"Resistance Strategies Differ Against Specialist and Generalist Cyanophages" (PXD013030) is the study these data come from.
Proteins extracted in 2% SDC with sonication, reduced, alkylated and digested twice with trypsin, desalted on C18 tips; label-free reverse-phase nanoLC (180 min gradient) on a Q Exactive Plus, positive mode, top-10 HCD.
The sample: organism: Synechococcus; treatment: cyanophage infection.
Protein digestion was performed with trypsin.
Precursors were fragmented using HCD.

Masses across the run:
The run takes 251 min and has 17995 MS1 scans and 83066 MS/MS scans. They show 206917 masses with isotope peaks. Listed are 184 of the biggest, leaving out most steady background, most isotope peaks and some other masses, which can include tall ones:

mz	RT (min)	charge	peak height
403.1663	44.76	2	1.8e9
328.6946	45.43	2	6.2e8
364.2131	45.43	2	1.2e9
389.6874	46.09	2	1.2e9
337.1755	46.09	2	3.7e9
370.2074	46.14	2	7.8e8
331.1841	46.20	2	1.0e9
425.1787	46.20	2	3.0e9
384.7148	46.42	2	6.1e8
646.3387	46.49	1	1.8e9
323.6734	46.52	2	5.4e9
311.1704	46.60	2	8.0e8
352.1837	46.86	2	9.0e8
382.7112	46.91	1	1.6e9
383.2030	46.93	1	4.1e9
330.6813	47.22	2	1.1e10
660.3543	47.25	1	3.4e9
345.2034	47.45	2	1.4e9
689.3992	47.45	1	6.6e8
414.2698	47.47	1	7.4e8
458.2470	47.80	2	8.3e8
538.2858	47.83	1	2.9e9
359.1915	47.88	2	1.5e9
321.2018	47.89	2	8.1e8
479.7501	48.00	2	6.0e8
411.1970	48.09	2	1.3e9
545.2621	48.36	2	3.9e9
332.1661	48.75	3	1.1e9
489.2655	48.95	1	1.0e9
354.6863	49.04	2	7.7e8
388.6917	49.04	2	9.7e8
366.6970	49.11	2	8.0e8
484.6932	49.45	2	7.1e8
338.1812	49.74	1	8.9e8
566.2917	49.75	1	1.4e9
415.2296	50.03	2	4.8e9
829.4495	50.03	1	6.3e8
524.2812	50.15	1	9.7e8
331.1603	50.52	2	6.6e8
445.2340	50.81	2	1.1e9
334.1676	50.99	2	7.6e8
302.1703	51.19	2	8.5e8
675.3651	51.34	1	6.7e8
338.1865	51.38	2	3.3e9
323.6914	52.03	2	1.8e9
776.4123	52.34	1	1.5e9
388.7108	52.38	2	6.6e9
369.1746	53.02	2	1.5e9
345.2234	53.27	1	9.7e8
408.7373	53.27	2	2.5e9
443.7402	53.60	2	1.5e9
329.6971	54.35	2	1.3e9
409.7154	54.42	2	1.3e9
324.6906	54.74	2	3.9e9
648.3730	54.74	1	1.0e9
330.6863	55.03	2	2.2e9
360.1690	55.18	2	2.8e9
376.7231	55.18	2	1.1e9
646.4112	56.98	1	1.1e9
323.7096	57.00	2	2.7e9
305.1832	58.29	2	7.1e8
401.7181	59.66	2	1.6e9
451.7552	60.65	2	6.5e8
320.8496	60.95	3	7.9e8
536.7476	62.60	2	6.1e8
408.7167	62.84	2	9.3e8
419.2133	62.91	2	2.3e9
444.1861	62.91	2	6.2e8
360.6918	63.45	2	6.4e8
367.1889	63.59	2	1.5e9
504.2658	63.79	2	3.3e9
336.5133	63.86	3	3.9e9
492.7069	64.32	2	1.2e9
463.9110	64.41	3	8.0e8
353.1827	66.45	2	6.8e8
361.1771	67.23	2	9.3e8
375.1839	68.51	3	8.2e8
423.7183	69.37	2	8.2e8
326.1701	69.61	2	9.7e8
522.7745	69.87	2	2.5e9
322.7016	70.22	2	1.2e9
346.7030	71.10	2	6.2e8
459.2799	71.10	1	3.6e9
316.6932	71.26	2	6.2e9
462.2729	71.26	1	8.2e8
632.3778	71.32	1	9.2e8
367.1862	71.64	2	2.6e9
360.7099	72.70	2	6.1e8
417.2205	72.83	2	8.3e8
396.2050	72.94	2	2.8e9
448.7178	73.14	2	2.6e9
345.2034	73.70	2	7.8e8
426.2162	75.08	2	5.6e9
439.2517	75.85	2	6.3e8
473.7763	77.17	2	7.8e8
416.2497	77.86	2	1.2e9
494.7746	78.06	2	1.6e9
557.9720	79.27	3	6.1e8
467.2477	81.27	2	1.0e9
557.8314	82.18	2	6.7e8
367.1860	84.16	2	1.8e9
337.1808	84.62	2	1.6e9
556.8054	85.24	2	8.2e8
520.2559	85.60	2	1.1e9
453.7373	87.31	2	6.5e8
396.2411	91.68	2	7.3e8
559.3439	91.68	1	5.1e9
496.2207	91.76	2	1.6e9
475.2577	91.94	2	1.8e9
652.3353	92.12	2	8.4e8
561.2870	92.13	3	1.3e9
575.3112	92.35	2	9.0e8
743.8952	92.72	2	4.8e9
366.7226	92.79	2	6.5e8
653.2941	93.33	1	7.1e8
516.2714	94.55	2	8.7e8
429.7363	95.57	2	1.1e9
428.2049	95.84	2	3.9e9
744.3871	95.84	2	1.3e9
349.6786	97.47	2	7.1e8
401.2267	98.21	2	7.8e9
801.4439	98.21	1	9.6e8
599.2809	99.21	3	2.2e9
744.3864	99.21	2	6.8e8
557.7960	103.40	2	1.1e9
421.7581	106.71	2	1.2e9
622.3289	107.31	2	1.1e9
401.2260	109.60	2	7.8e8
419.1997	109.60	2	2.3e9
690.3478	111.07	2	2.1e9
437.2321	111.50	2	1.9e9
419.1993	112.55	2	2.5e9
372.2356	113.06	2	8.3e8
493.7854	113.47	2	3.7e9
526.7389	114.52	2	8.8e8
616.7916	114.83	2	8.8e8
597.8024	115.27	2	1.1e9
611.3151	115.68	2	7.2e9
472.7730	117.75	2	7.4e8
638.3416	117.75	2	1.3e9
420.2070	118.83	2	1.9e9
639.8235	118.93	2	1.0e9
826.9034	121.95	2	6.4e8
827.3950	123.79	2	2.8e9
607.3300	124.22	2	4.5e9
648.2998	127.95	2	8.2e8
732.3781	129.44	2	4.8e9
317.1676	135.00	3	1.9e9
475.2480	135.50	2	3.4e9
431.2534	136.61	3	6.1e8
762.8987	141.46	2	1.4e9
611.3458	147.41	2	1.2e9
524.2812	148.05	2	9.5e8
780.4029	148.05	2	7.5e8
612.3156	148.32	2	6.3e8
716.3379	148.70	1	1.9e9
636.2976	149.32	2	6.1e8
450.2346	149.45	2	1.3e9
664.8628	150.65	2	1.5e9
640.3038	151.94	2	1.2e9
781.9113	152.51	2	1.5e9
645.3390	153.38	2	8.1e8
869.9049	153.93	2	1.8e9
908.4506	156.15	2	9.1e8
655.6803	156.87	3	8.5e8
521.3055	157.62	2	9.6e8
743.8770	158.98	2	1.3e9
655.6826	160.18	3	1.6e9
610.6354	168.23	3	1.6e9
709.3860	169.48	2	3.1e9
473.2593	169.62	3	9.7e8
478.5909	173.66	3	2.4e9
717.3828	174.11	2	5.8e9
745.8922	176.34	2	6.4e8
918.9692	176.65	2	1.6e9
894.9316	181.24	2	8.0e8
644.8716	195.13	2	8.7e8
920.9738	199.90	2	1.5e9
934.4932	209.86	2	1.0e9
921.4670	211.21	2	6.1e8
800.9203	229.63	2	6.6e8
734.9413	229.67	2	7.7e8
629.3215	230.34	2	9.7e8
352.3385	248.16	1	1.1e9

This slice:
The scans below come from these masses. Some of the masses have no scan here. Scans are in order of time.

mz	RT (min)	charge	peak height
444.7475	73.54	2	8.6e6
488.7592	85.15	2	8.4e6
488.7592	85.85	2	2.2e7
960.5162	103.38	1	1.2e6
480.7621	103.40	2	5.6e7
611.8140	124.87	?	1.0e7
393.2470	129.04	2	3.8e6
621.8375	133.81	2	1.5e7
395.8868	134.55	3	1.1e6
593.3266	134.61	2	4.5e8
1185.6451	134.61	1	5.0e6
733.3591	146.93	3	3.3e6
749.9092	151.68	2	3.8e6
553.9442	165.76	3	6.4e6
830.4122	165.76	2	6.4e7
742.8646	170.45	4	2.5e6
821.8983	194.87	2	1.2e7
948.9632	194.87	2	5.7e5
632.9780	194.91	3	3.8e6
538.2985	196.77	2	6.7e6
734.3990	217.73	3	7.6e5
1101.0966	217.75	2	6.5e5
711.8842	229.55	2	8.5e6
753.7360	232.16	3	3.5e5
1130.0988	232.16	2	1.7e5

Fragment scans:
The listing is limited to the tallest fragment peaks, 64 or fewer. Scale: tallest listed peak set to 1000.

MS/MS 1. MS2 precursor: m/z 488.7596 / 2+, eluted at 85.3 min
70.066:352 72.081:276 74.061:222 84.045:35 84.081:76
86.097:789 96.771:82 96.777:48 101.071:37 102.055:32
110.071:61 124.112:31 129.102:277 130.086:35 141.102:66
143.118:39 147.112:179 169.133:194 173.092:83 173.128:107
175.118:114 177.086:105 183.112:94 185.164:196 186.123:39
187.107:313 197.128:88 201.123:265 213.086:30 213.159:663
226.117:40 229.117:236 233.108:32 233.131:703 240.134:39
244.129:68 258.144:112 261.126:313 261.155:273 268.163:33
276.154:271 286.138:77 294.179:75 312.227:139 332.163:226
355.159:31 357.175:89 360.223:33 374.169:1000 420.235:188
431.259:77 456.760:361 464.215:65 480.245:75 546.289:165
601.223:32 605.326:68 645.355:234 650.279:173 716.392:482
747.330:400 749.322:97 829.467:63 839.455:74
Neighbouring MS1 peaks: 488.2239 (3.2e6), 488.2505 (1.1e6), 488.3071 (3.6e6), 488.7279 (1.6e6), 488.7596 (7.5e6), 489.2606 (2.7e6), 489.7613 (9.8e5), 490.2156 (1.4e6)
Possible peptides:
  M[Oxidation]LAVDAVNK - very high
Peak labels:
L/I immonium: 86.097
a2: 233.131
y7: 716.392
p-64^2: 456.760
b2: 261.126
y1-18: 129.102
V immonium: 72.081
y2: 261.155
y6: 645.355
b3: 332.163
y1: 147.112
y5: 546.289
int AVDA: 357.175
b2-64: 197.128
y4: 431.259
int AVD: 286.138
K-17 immonium: 84.081
p-17^2: 480.245
y2-17: 244.129
y8: 829.467
y1-17: 130.086
b3-64: 268.163
y3: 360.223

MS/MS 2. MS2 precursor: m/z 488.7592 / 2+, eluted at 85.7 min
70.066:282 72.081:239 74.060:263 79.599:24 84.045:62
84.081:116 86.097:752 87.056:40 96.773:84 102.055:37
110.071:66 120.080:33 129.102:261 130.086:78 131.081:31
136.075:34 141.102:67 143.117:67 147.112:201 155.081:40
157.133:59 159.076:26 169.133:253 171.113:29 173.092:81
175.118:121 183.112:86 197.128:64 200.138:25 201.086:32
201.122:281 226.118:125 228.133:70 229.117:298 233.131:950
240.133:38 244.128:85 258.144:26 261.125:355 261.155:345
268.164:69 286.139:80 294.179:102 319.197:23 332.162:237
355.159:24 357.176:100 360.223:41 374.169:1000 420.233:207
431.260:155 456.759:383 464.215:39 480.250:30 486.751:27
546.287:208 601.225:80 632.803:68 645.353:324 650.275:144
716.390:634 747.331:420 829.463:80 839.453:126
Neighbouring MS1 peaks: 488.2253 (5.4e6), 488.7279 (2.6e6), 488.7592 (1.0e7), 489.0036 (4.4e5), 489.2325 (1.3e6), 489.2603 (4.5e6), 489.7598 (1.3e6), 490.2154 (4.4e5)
Same precursor as scan 1 and at about the same time. Shared peaks include that scan's b3, y1, y2, y3, y4, y5, y6 and y7.
Possible peptides:
  M[Oxidation]LAVDAVNK - very high
Peak labels:
a2: 233.131
L/I immonium: 86.097
y7: 716.390
p-64^2: 456.759
b2: 261.125
y2: 261.155
y6: 645.353
y1-18: 129.102
V immonium: 72.081
b3: 332.162
y5: 546.287
y1: 147.112
y4: 431.260
K-17 immonium: 84.081
int AVDA: 357.176
y2-17: 244.128
int AVD: 286.139
y1-17: 130.086
b3-64: 268.164
int AV-28: 143.117
b2-64: 197.128
y3: 360.223
N immonium: 87.056
p-17^2: 480.250
int AV: 171.113

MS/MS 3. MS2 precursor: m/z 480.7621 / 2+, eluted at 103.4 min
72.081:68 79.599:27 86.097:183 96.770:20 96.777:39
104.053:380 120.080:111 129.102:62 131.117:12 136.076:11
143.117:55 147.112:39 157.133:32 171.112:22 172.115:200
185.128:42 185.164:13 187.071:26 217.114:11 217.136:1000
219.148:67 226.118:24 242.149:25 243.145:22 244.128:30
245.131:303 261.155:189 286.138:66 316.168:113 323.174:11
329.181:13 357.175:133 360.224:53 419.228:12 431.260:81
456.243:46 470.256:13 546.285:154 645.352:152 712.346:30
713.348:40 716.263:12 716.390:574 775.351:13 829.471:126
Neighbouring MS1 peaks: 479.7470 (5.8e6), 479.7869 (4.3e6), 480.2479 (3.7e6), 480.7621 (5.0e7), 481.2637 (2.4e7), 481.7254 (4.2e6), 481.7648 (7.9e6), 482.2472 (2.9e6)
Against scan 2, the neutral mass is about 15.99 Da lighter. Shared peaks include that scan's y1, y2, y3, y4, y5, y6 and y7. Shifted by that mass: that scan's b2 to 245.131, b3 to 316.168.
Possible peptides:
  MLAVDAVNK - very high
Peak labels:
a2: 217.136
y7: 716.390
M immonium: 104.053
b2: 245.131
y2: 261.155
L/I immonium: 86.097
y5: 546.285
y6: 645.352
int AVDA: 357.175
y8: 829.471
b3: 316.168
y4: 431.260
V immonium: 72.081
int AVD: 286.138
y1-18: 129.102
int AV-28: 143.117
y3: 360.224
int LA: 185.128
y1: 147.112
int LA-28: 157.133
y2-17: 244.128
int DA: 187.071
int AV: 171.112
y2-18: 243.145

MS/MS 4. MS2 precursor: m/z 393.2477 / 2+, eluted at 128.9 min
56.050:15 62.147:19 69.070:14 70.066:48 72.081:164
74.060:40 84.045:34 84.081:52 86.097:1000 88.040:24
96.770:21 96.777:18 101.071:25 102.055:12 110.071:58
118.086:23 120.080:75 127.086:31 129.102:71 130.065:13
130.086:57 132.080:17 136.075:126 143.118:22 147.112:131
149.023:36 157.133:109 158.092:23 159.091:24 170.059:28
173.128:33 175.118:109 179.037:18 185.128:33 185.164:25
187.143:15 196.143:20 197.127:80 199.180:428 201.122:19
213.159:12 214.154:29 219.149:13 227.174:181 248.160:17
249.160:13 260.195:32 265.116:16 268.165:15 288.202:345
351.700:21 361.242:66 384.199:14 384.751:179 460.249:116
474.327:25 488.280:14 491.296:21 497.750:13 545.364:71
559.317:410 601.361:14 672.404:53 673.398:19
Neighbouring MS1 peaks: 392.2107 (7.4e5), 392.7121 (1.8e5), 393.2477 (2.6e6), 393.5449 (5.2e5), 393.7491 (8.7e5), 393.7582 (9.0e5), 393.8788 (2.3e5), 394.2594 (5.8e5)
Possible peptides:
  LLVGDLR - high
  LLVGDIR - very low
Leucine and isoleucine cannot be told apart here.
Peak labels, taking the likeliest candidate:
L/I immonium: 86.097
a2: 199.180
y5: 559.317
y2: 288.202
b2: 227.174
V immonium: 72.081
y4: 460.249
y1: 175.118
y6: 672.404
int LV-28: 185.164
D immonium: 88.040
y1-17: 158.092
int LV: 213.159

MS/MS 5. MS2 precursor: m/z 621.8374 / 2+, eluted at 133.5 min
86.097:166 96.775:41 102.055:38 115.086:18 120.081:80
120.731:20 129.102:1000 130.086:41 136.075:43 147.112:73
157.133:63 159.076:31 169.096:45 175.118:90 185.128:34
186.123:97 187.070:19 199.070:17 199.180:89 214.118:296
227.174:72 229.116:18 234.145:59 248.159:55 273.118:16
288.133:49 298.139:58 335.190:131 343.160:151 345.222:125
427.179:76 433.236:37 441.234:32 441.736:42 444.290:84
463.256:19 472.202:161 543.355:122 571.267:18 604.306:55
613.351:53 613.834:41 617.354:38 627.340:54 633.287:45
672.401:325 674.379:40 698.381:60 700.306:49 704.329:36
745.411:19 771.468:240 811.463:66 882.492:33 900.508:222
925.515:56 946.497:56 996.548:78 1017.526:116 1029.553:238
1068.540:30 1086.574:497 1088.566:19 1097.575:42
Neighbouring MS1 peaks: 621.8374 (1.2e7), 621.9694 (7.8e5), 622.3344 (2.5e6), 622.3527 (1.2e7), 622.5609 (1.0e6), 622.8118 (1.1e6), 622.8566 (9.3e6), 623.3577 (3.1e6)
Possible peptides:
  [Carbamidomethyl]-VGEEVEVVGIR - high
Peak labels:
a1: 129.102
y10: 1086.574
y6: 672.401
b2: 214.118
y7: 771.468
y9: 1029.553
y8: 900.508
L/I immonium: 86.097
b4: 472.202
b3: 343.160
y3: 345.222
y5: 543.355
a2: 186.123
y1: 175.118
y4: 444.290
b6: 700.306
E immonium: 102.055
y8-18: 882.492
int GE-28: 159.076
int GE: 187.070
int EV: 229.116
b5: 571.267

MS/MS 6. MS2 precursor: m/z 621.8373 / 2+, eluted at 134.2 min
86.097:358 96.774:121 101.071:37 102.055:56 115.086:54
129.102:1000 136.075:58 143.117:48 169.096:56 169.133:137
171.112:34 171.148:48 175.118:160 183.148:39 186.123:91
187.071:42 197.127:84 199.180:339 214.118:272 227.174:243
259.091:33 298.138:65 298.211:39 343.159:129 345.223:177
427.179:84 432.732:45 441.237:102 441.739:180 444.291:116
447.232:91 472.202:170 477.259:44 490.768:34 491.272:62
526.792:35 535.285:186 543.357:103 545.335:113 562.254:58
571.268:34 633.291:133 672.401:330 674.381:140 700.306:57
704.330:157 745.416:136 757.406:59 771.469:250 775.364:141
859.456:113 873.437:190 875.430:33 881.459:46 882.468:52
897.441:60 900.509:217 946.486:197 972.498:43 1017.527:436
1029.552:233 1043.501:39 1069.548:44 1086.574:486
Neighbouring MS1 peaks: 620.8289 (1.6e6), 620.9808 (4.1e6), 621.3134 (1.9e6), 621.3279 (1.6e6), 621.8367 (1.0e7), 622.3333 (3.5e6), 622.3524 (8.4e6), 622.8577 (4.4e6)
The same precursor as scan 5. Shared peaks include that scan's y3, y4, y5, y6, y7, y8, y9 and y10.
Possible peptides:
  [Carbamidomethyl]-VGEEVEVVGIR - high
Peak labels:
a1: 129.102
y10: 1086.574
L/I immonium: 86.097
y6: 672.401
b2: 214.118
y7: 771.469
y9: 1029.552
y8: 900.509
y3: 345.223
b4: 472.202
y1: 175.118
b3: 343.159
y4: 444.291
y5: 543.357
a2: 186.123
b6: 700.306
E immonium: 102.055
int GI-28: 143.117
y10-17: 1069.548
int GE: 187.071
int GI: 171.112
b5: 571.268
int EE: 259.091

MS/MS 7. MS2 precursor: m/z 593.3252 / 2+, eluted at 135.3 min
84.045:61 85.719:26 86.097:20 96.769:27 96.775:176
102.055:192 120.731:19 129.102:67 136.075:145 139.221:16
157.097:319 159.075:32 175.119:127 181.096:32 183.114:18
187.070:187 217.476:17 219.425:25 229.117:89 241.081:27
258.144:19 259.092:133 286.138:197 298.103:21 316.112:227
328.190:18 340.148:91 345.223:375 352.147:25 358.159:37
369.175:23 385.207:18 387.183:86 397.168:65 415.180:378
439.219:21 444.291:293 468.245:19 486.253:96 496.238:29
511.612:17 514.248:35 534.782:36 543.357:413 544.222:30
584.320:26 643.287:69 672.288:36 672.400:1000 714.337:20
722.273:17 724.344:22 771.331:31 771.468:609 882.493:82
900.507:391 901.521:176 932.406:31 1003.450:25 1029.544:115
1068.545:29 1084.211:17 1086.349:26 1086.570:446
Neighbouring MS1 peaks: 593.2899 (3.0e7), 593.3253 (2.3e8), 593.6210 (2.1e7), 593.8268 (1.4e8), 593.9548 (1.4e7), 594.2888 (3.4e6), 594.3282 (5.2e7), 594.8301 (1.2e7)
Compared with scan 6, the neutral mass is about 57.02 Da lighter. Shared peaks include scan 6's y3, y4, y5, y6, y7, y8, y9 and y10. Shifted by that mass: scan 6's b2 to 157.097, b3 to 286.138, b4 to 415.180, b5 to 514.248, b6 to 643.287.
Possible peptides:
  VGEEVEVVGIR - very high
Peak labels:
y6: 672.400
y7: 771.468
y10: 1086.570
y5: 543.357
y8: 900.507
b4: 415.180
y3: 345.223
b2: 157.097
y4: 444.291
int GEE: 316.112
b3: 286.138
E immonium: 102.055
int GE: 187.070
int EE: 259.092
y1: 175.119
y9: 1029.544
a5: 486.253
int EEV-18: 340.148
int EV: 229.117
a4: 387.183
y8-18: 882.493
b6: 643.287
a2: 129.102
b4-18: 397.168
E-18 immonium: 84.045
int EEV: 358.159
y10-18^2: 534.782
b5: 514.248
int GE-28: 159.075
b5-18: 496.238
int EE-18: 241.081
p-18^2: 584.320
b7-18: 724.344
int GEE-18: 298.103
L/I immonium: 86.097
a3: 258.144
y6-17^2: 328.190
int EVVG: 385.207

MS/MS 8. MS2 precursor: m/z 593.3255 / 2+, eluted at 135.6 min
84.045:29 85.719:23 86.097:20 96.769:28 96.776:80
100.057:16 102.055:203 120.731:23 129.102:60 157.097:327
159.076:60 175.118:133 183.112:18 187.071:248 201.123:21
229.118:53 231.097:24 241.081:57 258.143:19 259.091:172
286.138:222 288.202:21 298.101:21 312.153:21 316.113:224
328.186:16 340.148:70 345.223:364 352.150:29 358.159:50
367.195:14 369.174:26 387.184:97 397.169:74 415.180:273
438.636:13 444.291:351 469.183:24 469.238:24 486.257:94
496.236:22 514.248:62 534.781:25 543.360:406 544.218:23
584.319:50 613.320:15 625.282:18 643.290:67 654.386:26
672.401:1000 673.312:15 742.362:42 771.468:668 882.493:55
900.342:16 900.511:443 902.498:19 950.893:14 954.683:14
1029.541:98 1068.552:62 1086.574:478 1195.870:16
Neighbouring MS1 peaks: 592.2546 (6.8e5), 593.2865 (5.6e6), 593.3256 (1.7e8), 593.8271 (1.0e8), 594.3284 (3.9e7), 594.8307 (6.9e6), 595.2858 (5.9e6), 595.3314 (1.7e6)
The same precursor as scan 7 and at about the same time. Recurring here: scan 7's y1, y3, y4, y5, y6, y7, y8 and y10.
Possible peptides:
  VGEEVEVVGIR - very high
Peak labels:
y6: 672.401
y7: 771.468
y10: 1086.574
y8: 900.511
y5: 543.360
y3: 345.223
y4: 444.291
b2: 157.097
b4: 415.180
int GE: 187.071
int GEE: 316.113
b3: 286.138
E immonium: 102.055
int EE: 259.091
y1: 175.118
a4: 387.184
a5: 486.257
b4-18: 397.169
int EEV-18: 340.148
b6: 643.290
b5: 514.248
a2: 129.102
int GE-28: 159.076
int EE-18: 241.081
y8-18: 882.493
int EV: 229.118
int EEV: 358.159
p-18^2: 584.319
b7: 742.362
E-18 immonium: 84.045
y6-18: 654.386
y10-18^2: 534.781
int EE-28: 231.097
b5-18: 496.236
y2: 288.202
int GEE-18: 298.101
int EV-28: 201.123
L/I immonium: 86.097
a3: 258.143
b6-18: 625.282
int VEV: 328.186

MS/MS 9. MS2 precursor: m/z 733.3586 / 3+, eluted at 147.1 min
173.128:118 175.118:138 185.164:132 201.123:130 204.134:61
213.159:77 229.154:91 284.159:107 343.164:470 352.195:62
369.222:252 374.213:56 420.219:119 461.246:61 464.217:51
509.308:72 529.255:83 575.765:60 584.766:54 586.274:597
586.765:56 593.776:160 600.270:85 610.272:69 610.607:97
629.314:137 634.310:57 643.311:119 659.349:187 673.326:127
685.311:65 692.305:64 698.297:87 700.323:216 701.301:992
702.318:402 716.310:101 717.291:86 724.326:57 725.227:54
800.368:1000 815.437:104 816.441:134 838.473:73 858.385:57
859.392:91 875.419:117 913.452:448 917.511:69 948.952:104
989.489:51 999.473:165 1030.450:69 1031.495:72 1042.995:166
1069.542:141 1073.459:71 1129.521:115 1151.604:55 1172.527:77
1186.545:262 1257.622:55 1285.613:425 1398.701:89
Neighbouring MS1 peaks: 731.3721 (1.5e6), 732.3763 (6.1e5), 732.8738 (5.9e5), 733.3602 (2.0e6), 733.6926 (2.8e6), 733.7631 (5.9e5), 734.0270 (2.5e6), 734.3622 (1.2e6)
Possible peptides:
  ISTFGESHGGGVGVIVDGC[Carbamidomethyl]PPR - very high
Peak labels:
y7: 800.368
y6: 701.301
y5: 586.274
y8: 913.452
b14: 1285.613
b13: 1186.545
y3: 369.222
y21^2: 1042.995
y20^2: 999.473
b13^2: 593.776
y10: 1069.542
y1: 175.118
int VI-28: 185.164
b2: 201.123
b14^2: 643.311
a2: 173.128
y18^2: 875.419
b12: 1129.521
b3-18: 284.159
y19^2: 948.952
b8: 859.392
b15: 1398.701
y4: 529.255
int VI: 213.159
b11: 1030.450
y3-17: 352.195
b14-18^2: 634.310
a14: 1257.622
b13-18^2: 584.766

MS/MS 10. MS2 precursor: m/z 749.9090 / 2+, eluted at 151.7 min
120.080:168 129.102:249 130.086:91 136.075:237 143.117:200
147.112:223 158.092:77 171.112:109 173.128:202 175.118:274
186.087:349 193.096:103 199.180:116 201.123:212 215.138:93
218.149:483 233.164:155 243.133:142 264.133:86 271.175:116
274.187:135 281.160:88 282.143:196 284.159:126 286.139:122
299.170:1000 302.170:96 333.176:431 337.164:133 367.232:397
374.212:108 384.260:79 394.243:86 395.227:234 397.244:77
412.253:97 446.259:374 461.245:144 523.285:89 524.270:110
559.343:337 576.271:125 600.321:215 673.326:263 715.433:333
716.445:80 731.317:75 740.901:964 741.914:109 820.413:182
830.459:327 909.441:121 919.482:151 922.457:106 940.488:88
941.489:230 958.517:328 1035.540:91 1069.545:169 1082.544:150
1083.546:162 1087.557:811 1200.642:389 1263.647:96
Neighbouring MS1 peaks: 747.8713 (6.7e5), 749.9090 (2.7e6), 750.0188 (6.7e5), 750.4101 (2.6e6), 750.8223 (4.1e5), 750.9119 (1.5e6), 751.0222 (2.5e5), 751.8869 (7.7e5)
Possible peptides:
  QGLIENDGLIIDAK - very high
Peak labels:
b3: 299.170
p-18^2: 740.901
y10: 1087.557
y2: 218.149
y3: 333.176
y11: 1200.642
y4: 446.259
b2: 186.087
y5: 559.343
y9: 958.517
y1-18: 129.102
b4-17: 395.227
y9-17: 941.489
y1: 147.112
y2-17: 201.123
int GL-28: 143.117
b3-17: 282.143
y10-18: 1069.545
int IE: 243.133
int DGL: 286.139
a3: 271.175
b5-17: 524.270
int GL: 171.112
b9-18: 922.457
b4: 412.253
b12-18: 1263.647
int IE-28: 215.138
y1-17: 130.086
b10-18: 1035.540
b5-18: 523.285
b3-18: 281.160
b4-18: 394.243
a4: 384.260
a2: 158.092

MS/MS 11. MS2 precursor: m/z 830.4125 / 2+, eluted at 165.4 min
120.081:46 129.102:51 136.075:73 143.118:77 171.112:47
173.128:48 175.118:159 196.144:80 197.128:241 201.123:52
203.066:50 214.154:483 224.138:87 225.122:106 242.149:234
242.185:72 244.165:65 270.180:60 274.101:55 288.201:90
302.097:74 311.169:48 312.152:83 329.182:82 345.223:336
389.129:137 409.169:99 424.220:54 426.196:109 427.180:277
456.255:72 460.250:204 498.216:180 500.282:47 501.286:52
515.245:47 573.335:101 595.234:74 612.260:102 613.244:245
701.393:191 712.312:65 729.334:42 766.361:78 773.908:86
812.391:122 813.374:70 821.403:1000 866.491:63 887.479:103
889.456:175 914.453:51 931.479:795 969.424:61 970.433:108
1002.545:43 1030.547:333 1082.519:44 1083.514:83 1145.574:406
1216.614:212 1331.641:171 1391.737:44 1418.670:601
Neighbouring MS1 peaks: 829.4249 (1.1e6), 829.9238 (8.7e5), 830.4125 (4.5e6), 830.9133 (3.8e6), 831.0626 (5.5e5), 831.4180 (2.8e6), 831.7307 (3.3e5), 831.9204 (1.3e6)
Possible peptides:
  QLSDADVTEQIDGLR - very high
Peak labels:
p-18^2: 821.403
y8: 931.479
y13: 1418.670
a2: 214.154
y10: 1145.574
y3: 345.223
y9: 1030.547
b4-17: 427.180
b6-17: 613.244
b2: 242.149
y11: 1216.614
y4: 460.250
y6: 701.393
b5-17: 498.216
y12: 1331.641
y1: 175.118
int SDAD: 389.129
b4-18: 426.196
b2-17: 225.122
b6-18: 612.260
y5: 573.335
y2: 288.201
b2-18: 224.138
b3-17: 312.152
b3: 329.182
int GL-28: 143.118
int DAD: 302.097
b7-17: 712.312
int SDA: 274.101
int LS: 201.123
y8-17: 914.453
int SD: 203.066
int LS-28: 173.128
b3-18: 311.169
int GL: 171.112
b5: 515.245
b7: 729.334

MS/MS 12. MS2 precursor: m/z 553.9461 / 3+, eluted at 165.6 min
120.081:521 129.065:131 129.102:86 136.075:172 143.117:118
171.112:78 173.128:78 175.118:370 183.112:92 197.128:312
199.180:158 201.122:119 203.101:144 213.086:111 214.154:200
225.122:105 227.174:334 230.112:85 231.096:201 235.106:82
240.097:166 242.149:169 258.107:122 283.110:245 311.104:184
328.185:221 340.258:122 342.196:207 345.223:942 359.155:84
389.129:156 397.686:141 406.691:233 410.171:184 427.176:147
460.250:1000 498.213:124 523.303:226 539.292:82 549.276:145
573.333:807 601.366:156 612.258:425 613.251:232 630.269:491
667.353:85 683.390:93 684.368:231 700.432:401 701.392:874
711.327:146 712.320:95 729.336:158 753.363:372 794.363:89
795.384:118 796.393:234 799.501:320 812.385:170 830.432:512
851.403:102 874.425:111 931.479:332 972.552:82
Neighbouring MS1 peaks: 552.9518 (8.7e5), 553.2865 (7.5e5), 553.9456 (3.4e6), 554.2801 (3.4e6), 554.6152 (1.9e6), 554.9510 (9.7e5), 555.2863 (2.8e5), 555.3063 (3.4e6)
The same neutral mass as scan 11, at another charge and at about the same time. Shared peaks include scan 11's b2, b7, y1, y3, y4, y5, y6 and y8.
Possible peptides:
  QLSDADVTEQIDGLR - very high
Peak labels:
y4: 460.250
y3: 345.223
y6: 701.392
y5: 573.333
y7: 830.432
b6: 630.269
b6-18: 612.258
y1: 175.118
y8: 931.479
y6-17: 684.368
y6-18^2: 342.196
int TE: 231.096
a2: 214.154
b2: 242.149
int EQ-18: 240.097
b7: 729.336
int SDAD: 389.129
b4-17: 427.176
b7-18: 711.327
int TE-28: 203.101
b5-17: 498.213
int EQ: 258.107
int LS: 201.122
int GL-28: 143.117
int TE-18: 213.086
b2-17: 225.122
int LS-18: 183.112
int EQ-28: 230.112
int TEQ: 359.155
int LS-28: 173.128
int GL: 171.112

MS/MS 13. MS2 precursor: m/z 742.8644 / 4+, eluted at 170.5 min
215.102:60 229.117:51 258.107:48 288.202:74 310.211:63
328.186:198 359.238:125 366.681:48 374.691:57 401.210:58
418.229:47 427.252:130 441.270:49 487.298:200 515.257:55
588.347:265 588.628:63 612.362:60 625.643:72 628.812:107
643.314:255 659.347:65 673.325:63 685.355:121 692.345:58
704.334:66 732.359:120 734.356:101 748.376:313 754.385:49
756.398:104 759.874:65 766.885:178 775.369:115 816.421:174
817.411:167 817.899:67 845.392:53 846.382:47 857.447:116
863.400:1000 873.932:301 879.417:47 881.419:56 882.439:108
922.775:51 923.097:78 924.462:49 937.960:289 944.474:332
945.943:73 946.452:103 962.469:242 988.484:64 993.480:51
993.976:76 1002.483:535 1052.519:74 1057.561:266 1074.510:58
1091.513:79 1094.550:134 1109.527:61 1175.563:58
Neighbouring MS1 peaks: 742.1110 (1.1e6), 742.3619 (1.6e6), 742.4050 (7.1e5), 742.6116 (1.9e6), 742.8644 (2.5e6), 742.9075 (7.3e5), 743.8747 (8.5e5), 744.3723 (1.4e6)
Possible peptides:
  IPVLGHADGVC[Carbamidomethyl]HLYVDQEVDC[Carbamidomethyl]TQALR picked at isotope +3 - very high
Peak labels:
y7: 863.400
b18^2: 1002.483
y6: 748.376
b16^2: 873.932
b17^2: 937.960
y5: 588.347
y8: 962.469
y4: 487.298
b14^2: 766.885
b15^2: 816.421
y3: 359.238
b13^2: 685.355
b12^2: 628.812
y9: 1091.513
b18-17^2: 993.976
y2: 288.202
b17^3: 625.643
b3: 310.211
b20^2: 1109.527
int VD: 215.102
y6^2: 374.691
y7-18: 845.392
b18-18^2: 993.480
int EV: 229.117
int QE: 258.107
y7-17: 846.382

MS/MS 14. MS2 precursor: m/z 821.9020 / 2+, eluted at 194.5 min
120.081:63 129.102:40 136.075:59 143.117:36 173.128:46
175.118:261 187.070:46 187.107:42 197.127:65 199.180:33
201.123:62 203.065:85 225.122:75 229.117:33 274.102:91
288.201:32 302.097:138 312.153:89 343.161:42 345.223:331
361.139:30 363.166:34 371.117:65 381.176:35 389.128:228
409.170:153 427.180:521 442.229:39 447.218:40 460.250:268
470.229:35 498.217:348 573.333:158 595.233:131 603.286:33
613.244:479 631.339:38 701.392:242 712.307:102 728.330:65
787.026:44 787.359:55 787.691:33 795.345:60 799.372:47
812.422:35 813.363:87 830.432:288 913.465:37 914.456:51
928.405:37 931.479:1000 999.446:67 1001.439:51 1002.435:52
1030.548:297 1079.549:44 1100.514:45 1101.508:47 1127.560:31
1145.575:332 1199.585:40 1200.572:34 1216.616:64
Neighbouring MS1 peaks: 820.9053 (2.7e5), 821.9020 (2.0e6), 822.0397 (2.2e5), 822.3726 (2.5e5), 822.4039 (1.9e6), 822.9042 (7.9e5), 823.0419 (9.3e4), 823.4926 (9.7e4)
Relative to scan 11, the neutral mass is about 17.02 Da lighter. Recurring here: scan 11's y3, y4, y5, y6, y8, y9, y10 and y11. Moved by the same mass: that scan's b2 to 225.122, b3 to 312.153, b5 to 498.217, b7 to 712.307.
Possible peptides:
  [Gln->pyro-Glu]-QLSDADVTEQIDGLR - very high
Peak labels:
y8: 931.479
b4: 427.180
b6: 613.244
b5: 498.217
y10: 1145.575
y3: 345.223
y9: 1030.548
y7: 830.432
y4: 460.250
y1: 175.118
y6: 701.392
int SDAD: 389.128
y5: 573.333
b4-18: 409.170
int DAD: 302.097
b6-18: 595.233
b7: 712.307
int SDA: 274.102
b3: 312.153
b8: 813.363
int SD: 203.065
b2: 225.122
a2: 197.127
y11: 1216.616
int LS: 201.123
b8-18: 795.345
y8-17: 914.456
int DA: 187.070
int LS-28: 173.128
y11-17: 1199.585
y8-18: 913.465
y7-18: 812.422
int ID: 229.117
y2: 288.201
y10-18: 1127.560

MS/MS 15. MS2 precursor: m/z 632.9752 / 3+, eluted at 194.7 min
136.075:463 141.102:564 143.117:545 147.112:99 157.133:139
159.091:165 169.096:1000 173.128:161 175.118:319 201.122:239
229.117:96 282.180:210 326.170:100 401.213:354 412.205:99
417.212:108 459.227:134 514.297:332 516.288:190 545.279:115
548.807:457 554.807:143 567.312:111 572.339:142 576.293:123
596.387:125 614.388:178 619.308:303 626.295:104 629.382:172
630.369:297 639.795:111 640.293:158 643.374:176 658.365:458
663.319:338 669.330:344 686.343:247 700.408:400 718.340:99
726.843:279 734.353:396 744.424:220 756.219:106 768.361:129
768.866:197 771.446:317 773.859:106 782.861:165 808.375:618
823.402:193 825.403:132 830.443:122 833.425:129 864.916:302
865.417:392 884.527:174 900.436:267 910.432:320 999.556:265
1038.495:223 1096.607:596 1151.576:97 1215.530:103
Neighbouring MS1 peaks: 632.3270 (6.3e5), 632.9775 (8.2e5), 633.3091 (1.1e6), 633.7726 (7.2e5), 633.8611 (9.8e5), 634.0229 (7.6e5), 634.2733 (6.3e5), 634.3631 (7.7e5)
Possible peptides:
  PAIYDWLQSHGDIPER - very high
Peak labels:
b2: 169.096
y13^2: 808.375
a2: 141.102
Y immonium: 136.075
y14^2 isotope: 865.417
y3: 401.213
y11^2: 669.330
y4: 514.297
y8: 910.432
y1: 175.118
y14^2: 864.916
y12^2: 726.843
y15^2: 900.436
y6: 686.343
int DI-28: 201.122
y9: 1038.495
b3: 282.180
y7: 823.402
W immonium: 159.091
y10^2: 576.293
b11-17^2: 626.295
int DIP: 326.170
y7^2: 412.205
y10: 1151.576
int DI: 229.117

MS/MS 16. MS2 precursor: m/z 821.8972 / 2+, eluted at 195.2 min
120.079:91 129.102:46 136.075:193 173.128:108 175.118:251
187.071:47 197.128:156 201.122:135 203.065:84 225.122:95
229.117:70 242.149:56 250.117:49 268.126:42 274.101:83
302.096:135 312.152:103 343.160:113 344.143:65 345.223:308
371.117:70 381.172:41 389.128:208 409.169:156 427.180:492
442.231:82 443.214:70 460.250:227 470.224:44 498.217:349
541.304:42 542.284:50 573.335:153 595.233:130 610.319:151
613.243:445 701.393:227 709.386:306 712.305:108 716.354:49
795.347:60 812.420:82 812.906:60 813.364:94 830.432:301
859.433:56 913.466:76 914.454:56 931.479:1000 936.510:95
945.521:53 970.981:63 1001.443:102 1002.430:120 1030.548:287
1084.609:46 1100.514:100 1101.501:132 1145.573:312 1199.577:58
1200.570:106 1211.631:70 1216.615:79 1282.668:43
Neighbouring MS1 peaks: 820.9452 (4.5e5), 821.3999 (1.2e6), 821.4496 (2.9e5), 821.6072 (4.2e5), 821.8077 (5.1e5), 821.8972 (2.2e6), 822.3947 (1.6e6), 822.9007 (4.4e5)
Same precursor as scan 14. The peaks in common include scan 14's y4, y5, y6, y7, y8, y9, y10 and y11.
Possible peptides:
  [Gln->pyro-Glu]-QLSDADVTEQIDGLR - very high
Peak labels:
y8: 931.479
b4: 427.180
b6: 613.243
b5: 498.217
y10: 1145.573
y3: 345.223
y7: 830.432
y9: 1030.548
y1: 175.118
y6: 701.393
y4: 460.250
int SDAD: 389.128
a2: 197.128
b4-18: 409.169
y5: 573.335
int DAD: 302.096
int LS: 201.122
b6-18: 595.233
int LS-28: 173.128
b7: 712.305
b3: 312.152
b2: 225.122
b8: 813.364
int SD: 203.065
int SDA: 274.101
y7-18: 812.420
y11: 1216.615
y8-18: 913.466
int ID: 229.117
b8-18: 795.347
y11-17: 1199.577
y8-17: 914.454
int QI: 242.149
int DA: 187.071
a5: 470.224

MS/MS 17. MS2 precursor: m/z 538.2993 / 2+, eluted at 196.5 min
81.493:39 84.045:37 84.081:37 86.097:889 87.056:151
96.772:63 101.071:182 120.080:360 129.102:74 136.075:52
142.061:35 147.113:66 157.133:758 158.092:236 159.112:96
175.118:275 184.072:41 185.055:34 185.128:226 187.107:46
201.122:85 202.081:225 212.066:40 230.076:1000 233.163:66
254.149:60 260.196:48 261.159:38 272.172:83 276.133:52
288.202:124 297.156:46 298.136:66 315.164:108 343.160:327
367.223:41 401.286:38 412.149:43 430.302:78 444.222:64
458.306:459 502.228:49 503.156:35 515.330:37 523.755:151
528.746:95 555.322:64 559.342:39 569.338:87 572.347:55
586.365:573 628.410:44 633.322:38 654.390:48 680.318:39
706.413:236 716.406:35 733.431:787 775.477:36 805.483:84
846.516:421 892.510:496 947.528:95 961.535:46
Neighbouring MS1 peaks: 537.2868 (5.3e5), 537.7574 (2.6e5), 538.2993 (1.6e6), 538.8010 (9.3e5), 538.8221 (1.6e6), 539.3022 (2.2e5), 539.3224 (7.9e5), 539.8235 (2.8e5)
Possible peptides:
  [Carbamidomethyl]-GDLFQGLLR - moderate
  GD[Carbamidomethyl]LFQGLLR - very low
The site of the modification is ambiguous.
Peak labels, taking the likeliest candidate:
b2: 230.076
L/I immonium: 86.097
y6: 733.431
y5: 586.365
y4: 458.306
y7: 846.516
F immonium: 120.080
b3: 343.160
y1: 175.118
y1-17: 158.092
a2: 202.081
Q immonium: 101.071
a1: 87.056
y2: 288.202
a3: 315.164
y5-17: 569.338
int LF-28: 233.163
int FQ: 276.133
y8: 961.535
y6^2: 367.223
b2-18: 212.066
y3: 401.286
int LF: 261.159
Q-17 immonium: 84.045
y6-17: 716.406

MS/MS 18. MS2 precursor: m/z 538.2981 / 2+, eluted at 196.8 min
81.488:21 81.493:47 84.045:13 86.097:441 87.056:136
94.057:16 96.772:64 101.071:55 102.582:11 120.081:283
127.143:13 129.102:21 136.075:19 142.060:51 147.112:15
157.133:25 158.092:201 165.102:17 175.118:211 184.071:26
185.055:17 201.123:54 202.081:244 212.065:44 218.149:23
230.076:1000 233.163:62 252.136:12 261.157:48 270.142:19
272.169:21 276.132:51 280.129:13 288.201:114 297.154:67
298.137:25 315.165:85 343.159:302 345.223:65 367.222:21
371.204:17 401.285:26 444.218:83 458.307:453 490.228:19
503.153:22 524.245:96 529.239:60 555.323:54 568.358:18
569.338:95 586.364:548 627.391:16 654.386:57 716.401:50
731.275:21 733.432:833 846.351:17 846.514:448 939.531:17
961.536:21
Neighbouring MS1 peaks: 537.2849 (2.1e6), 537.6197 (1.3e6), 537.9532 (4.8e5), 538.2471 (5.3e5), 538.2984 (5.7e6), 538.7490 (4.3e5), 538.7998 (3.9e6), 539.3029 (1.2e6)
Possible peptides:
  [Carbamidomethyl]-GDLFQGLLR - moderate
  GD[Carbamidomethyl]LFQGLLR - very low
The site of the modification is ambiguous.
Peak labels, taking the likeliest candidate:
b2: 230.076
y6: 733.432
y5: 586.364
y4: 458.307
y7: 846.514
L/I immonium: 86.097
b3: 343.159
F immonium: 120.081
a2: 202.081
y1: 175.118
y1-17: 158.092
a1: 87.056
y2: 288.201
y5-17: 569.338
a3: 315.165
int LF-28: 233.163
Q immonium: 101.071
int FQ: 276.132
y6-17: 716.401
int LF: 261.157
b2-18: 212.065
y3: 401.285
y6^2: 367.222
y8: 961.536
b4: 490.228
Q-17 immonium: 84.045

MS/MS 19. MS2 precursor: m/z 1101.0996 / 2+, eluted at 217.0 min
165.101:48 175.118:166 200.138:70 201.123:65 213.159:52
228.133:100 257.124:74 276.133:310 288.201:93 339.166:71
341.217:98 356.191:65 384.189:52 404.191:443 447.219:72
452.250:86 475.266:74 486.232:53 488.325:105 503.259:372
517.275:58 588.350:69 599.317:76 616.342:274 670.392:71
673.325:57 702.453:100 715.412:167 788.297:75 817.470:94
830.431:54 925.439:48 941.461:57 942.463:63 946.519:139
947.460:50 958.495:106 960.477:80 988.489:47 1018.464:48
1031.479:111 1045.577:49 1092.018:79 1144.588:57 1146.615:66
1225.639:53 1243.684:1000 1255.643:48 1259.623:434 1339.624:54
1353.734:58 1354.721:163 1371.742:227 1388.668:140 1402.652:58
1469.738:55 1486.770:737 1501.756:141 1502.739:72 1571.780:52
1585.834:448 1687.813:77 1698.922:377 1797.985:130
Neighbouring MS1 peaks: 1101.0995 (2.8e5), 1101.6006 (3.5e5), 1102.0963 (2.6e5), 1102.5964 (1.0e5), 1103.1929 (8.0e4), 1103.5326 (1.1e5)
Possible peptides:
  FQQVLVDQPTVQ[Deamidated]DTISILR - high
Peak labels:
y11: 1243.684
y13: 1486.770
y14: 1585.834
b3: 404.191
y15: 1698.922
b4: 503.259
b2: 276.133
b5: 616.342
y12: 1371.742
b6: 715.412
y1: 175.118
y12-17: 1354.721
y8: 946.519
y16: 1797.985
b8: 958.495
y6: 702.453
int QV: 228.133
int QVL: 341.217
y7: 817.470
y2: 288.201
b5-17: 599.317
a4: 475.266
int QQ: 257.124
int QV-28: 200.138
a5: 588.350
int QQV: 356.191
int TV: 201.123
b8-17 isotope: 942.463
y12-18: 1353.734
b8-17: 941.461
y13-17: 1469.738
b7: 830.431
b4-17: 486.232
int VL: 213.159
y9: 1045.577

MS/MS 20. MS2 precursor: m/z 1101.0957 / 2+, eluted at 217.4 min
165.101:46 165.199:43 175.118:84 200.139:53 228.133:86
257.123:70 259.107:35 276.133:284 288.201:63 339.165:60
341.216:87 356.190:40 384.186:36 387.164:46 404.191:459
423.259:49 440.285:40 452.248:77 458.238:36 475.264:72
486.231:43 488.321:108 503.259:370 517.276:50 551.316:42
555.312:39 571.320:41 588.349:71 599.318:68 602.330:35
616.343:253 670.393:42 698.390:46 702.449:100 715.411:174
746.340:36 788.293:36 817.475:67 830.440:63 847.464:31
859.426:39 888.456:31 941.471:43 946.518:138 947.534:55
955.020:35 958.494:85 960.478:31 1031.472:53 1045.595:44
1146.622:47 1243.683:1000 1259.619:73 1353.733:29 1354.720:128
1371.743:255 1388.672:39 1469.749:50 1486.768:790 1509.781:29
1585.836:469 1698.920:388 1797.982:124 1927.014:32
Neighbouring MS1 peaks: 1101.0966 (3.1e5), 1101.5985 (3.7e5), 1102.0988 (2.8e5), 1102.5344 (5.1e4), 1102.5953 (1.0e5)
The same precursor as scan 19 and at about the same time. Shared peaks include that scan's y7, y8, y11, y12, y13, y14, y15 and y16.
Possible peptides:
  FQQVLVDQPTVQ[Deamidated]DTISILR - very high
Peak labels:
y11: 1243.683
y13: 1486.768
y14: 1585.836
b3: 404.191
y15: 1698.920
b4: 503.259
b2: 276.133
y12: 1371.743
b5: 616.343
b6: 715.411
y8: 946.518
y12-17: 1354.720
y16: 1797.982
y4: 488.321
y6: 702.449
int QVL: 341.216
int QV: 228.133
b8: 958.494
y1: 175.118
a4: 475.264
a5: 588.349
int QQ: 257.123
b5-17: 599.318
y7: 817.475
y2: 288.201
b7: 830.440
int QV-28: 200.139
y13-17: 1469.749
y10: 1146.622
b3-17: 387.164
b6-17: 698.390
b8-17: 941.471
b4-17: 486.231
int QQV: 356.190
int QVLV: 440.285
y17-17^2: 955.020
b2-17: 259.107
y12-18: 1353.733

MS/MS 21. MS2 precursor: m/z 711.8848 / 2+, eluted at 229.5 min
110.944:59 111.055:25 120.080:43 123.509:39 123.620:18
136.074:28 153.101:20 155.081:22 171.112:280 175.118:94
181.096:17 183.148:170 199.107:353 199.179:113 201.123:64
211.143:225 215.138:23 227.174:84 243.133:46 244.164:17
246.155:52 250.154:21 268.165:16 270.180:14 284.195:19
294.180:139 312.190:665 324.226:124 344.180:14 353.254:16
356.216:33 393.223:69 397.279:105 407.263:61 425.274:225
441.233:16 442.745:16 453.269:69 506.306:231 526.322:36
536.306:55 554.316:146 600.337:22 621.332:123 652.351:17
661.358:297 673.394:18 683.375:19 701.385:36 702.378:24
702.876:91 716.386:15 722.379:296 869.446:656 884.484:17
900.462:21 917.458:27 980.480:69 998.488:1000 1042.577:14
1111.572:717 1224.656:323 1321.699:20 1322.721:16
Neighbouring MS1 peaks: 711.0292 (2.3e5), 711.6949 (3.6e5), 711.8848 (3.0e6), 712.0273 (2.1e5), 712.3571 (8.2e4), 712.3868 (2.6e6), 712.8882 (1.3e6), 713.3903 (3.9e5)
Possible peptides:
  TPLLEFTDLFAR - very high
Peak labels:
y8: 998.488
y9: 1111.572
b3: 312.190
y7: 869.446
b2: 199.107
y10: 1224.656
y11^2: 661.358
y6: 722.379
a2: 171.112
y4: 506.306
int PL: 211.143
b4: 425.274
int PL-28: 183.148
b5: 554.316
b3-18: 294.180
int PLL: 324.226
y5: 621.332
int LL-28: 199.179
a4: 397.279
y1: 175.118
p-18^2: 702.876
int LL: 227.174
y8-18: 980.480
y3: 393.223
int PLLE: 453.269
b4-18: 407.263
b5-18: 536.306
y2: 246.155
int LE: 243.133
F immonium: 120.080
b6: 701.385
a5: 526.322
int LLE: 356.216
b8: 917.458
int LE-28: 215.138
int PLLEF: 600.337
y11: 1321.699
b6-18: 683.375
a3: 284.195
y11-18^2: 652.351
b2-18: 181.096

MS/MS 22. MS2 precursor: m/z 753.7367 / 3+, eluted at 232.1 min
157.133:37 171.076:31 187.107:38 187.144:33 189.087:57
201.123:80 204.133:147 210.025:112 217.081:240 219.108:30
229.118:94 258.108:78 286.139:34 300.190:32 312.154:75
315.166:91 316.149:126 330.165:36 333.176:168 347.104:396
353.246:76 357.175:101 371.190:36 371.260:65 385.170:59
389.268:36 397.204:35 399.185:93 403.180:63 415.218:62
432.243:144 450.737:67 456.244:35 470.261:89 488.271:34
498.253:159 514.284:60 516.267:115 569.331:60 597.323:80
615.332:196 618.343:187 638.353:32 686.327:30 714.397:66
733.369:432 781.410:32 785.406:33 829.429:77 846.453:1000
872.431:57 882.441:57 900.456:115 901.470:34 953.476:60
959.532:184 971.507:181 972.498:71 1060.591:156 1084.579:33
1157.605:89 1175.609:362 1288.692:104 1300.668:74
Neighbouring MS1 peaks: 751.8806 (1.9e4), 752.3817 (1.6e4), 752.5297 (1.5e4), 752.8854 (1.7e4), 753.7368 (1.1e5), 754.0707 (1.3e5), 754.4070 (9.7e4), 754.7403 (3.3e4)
Possible peptides:
  TDVSLVVDAAIDTIIDSVVEGK - very high
Peak labels:
y8: 846.453
y7: 733.369
y11: 1175.609
b2: 217.081
b6: 615.332
y6: 618.343
y9: 959.532
b10: 971.507
y3: 333.176
b5-18: 498.253
y10: 1060.591
y2: 204.133
y4: 432.243
b3: 316.149
b5: 516.267
b9: 900.456
y12: 1288.692
int VDAA: 357.175
int ID: 229.118
y3-18: 315.166
y11-18: 1157.605
int SL: 201.123
b6-18: 597.323
int DAA: 258.108
b8: 829.429
int IDT-18: 312.154
b13: 1300.668
b7: 714.397
b4: 403.180
y4-17: 415.218
y5-17: 514.284
b4-18: 385.170
a2: 189.087
y2-17: 187.107
int IDT: 330.165
int DAAI: 371.190
int VDA: 286.139
a5: 488.271
b11: 1084.579
int VSL: 300.190

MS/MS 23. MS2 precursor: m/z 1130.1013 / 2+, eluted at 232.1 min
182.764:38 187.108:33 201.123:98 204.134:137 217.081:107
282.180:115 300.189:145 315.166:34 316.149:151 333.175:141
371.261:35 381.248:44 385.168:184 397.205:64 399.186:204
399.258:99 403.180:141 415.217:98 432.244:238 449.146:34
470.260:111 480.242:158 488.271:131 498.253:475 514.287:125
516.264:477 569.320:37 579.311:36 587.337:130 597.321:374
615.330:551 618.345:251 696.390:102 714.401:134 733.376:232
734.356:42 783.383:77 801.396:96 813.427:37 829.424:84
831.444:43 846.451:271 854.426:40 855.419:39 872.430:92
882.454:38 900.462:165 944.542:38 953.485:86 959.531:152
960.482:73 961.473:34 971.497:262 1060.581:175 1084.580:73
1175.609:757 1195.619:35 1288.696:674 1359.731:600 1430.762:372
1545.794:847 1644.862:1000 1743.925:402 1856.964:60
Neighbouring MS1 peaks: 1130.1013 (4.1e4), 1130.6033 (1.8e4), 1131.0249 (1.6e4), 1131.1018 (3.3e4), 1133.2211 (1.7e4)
Same neutral mass as scan 22, at another charge and at about the same time. Shared peaks include scan 22's y4, y6, y7, y8, y9, y10, y11 and y12.
Possible peptides:
  TDVSLVVDAAIDTIIDSVVEGK - very high
Peak labels:
y16: 1644.862
y15: 1545.794
y11: 1175.609
y12: 1288.696
y13: 1359.731
b6: 615.330
b5: 516.264
b5-18: 498.253
y17: 1743.925
b6-18: 597.321
y14: 1430.762
y8: 846.451
b10: 971.497
y6: 618.345
y4: 432.244
y7: 733.376
b4-18: 385.168
y10: 1060.581
b9: 900.462
y9: 959.531
b3: 316.149
int VSL: 300.189
y3: 333.175
b4: 403.180
y2: 204.134
b7: 714.401
a5: 488.271
a6: 587.337
y5-17: 514.287
int VSL-18: 282.180
b2: 217.081
b7-18: 696.390
int VSLV: 399.258
int SL: 201.123
y4-17: 415.217
b10-18: 953.485
b8: 829.424
b11: 1084.580
b9-18: 882.454
y3-18: 315.166
y2-17: 187.108

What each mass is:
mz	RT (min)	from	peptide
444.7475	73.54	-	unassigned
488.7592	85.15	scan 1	M[Oxidation]LAVDAVNK
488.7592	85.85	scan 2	M[Oxidation]LAVDAVNK
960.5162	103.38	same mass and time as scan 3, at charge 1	MLAVDAVNK
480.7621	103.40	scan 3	MLAVDAVNK
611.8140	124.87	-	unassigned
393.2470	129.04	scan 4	LLVGDLR
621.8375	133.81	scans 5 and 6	[Carbamidomethyl]-VGEEVEVVGIR
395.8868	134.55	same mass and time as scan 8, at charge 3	VGEEVEVVGIR
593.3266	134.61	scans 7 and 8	VGEEVEVVGIR
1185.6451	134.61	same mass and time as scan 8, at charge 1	VGEEVEVVGIR
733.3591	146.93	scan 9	ISTFGESHGGGVGVIVDGC[Carbamidomethyl]PPR
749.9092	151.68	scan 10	QGLIENDGLIIDAK
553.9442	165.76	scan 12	QLSDADVTEQIDGLR
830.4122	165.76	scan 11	QLSDADVTEQIDGLR
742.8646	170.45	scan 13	IPVLGHADGVC[Carbamidomethyl]HLYVDQEVDC[Carbamidomethyl]TQALR picked at isotope +3
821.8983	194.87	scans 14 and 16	[Gln->pyro-Glu]-QLSDADVTEQIDGLR
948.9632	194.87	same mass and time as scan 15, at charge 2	PAIYDWLQSHGDIPER
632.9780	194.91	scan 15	PAIYDWLQSHGDIPER
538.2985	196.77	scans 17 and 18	[Carbamidomethyl]-GDLFQGLLR (site uncertain)
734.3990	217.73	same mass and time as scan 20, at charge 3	FQQVLVDQPTVQ[Deamidated]DTISILR
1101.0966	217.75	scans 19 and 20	FQQVLVDQPTVQ[Deamidated]DTISILR
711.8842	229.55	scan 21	TPLLEFTDLFAR
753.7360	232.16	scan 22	TDVSLVVDAAIDTIIDSVVEGK
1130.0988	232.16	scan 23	TDVSLVVDAAIDTIIDSVVEGK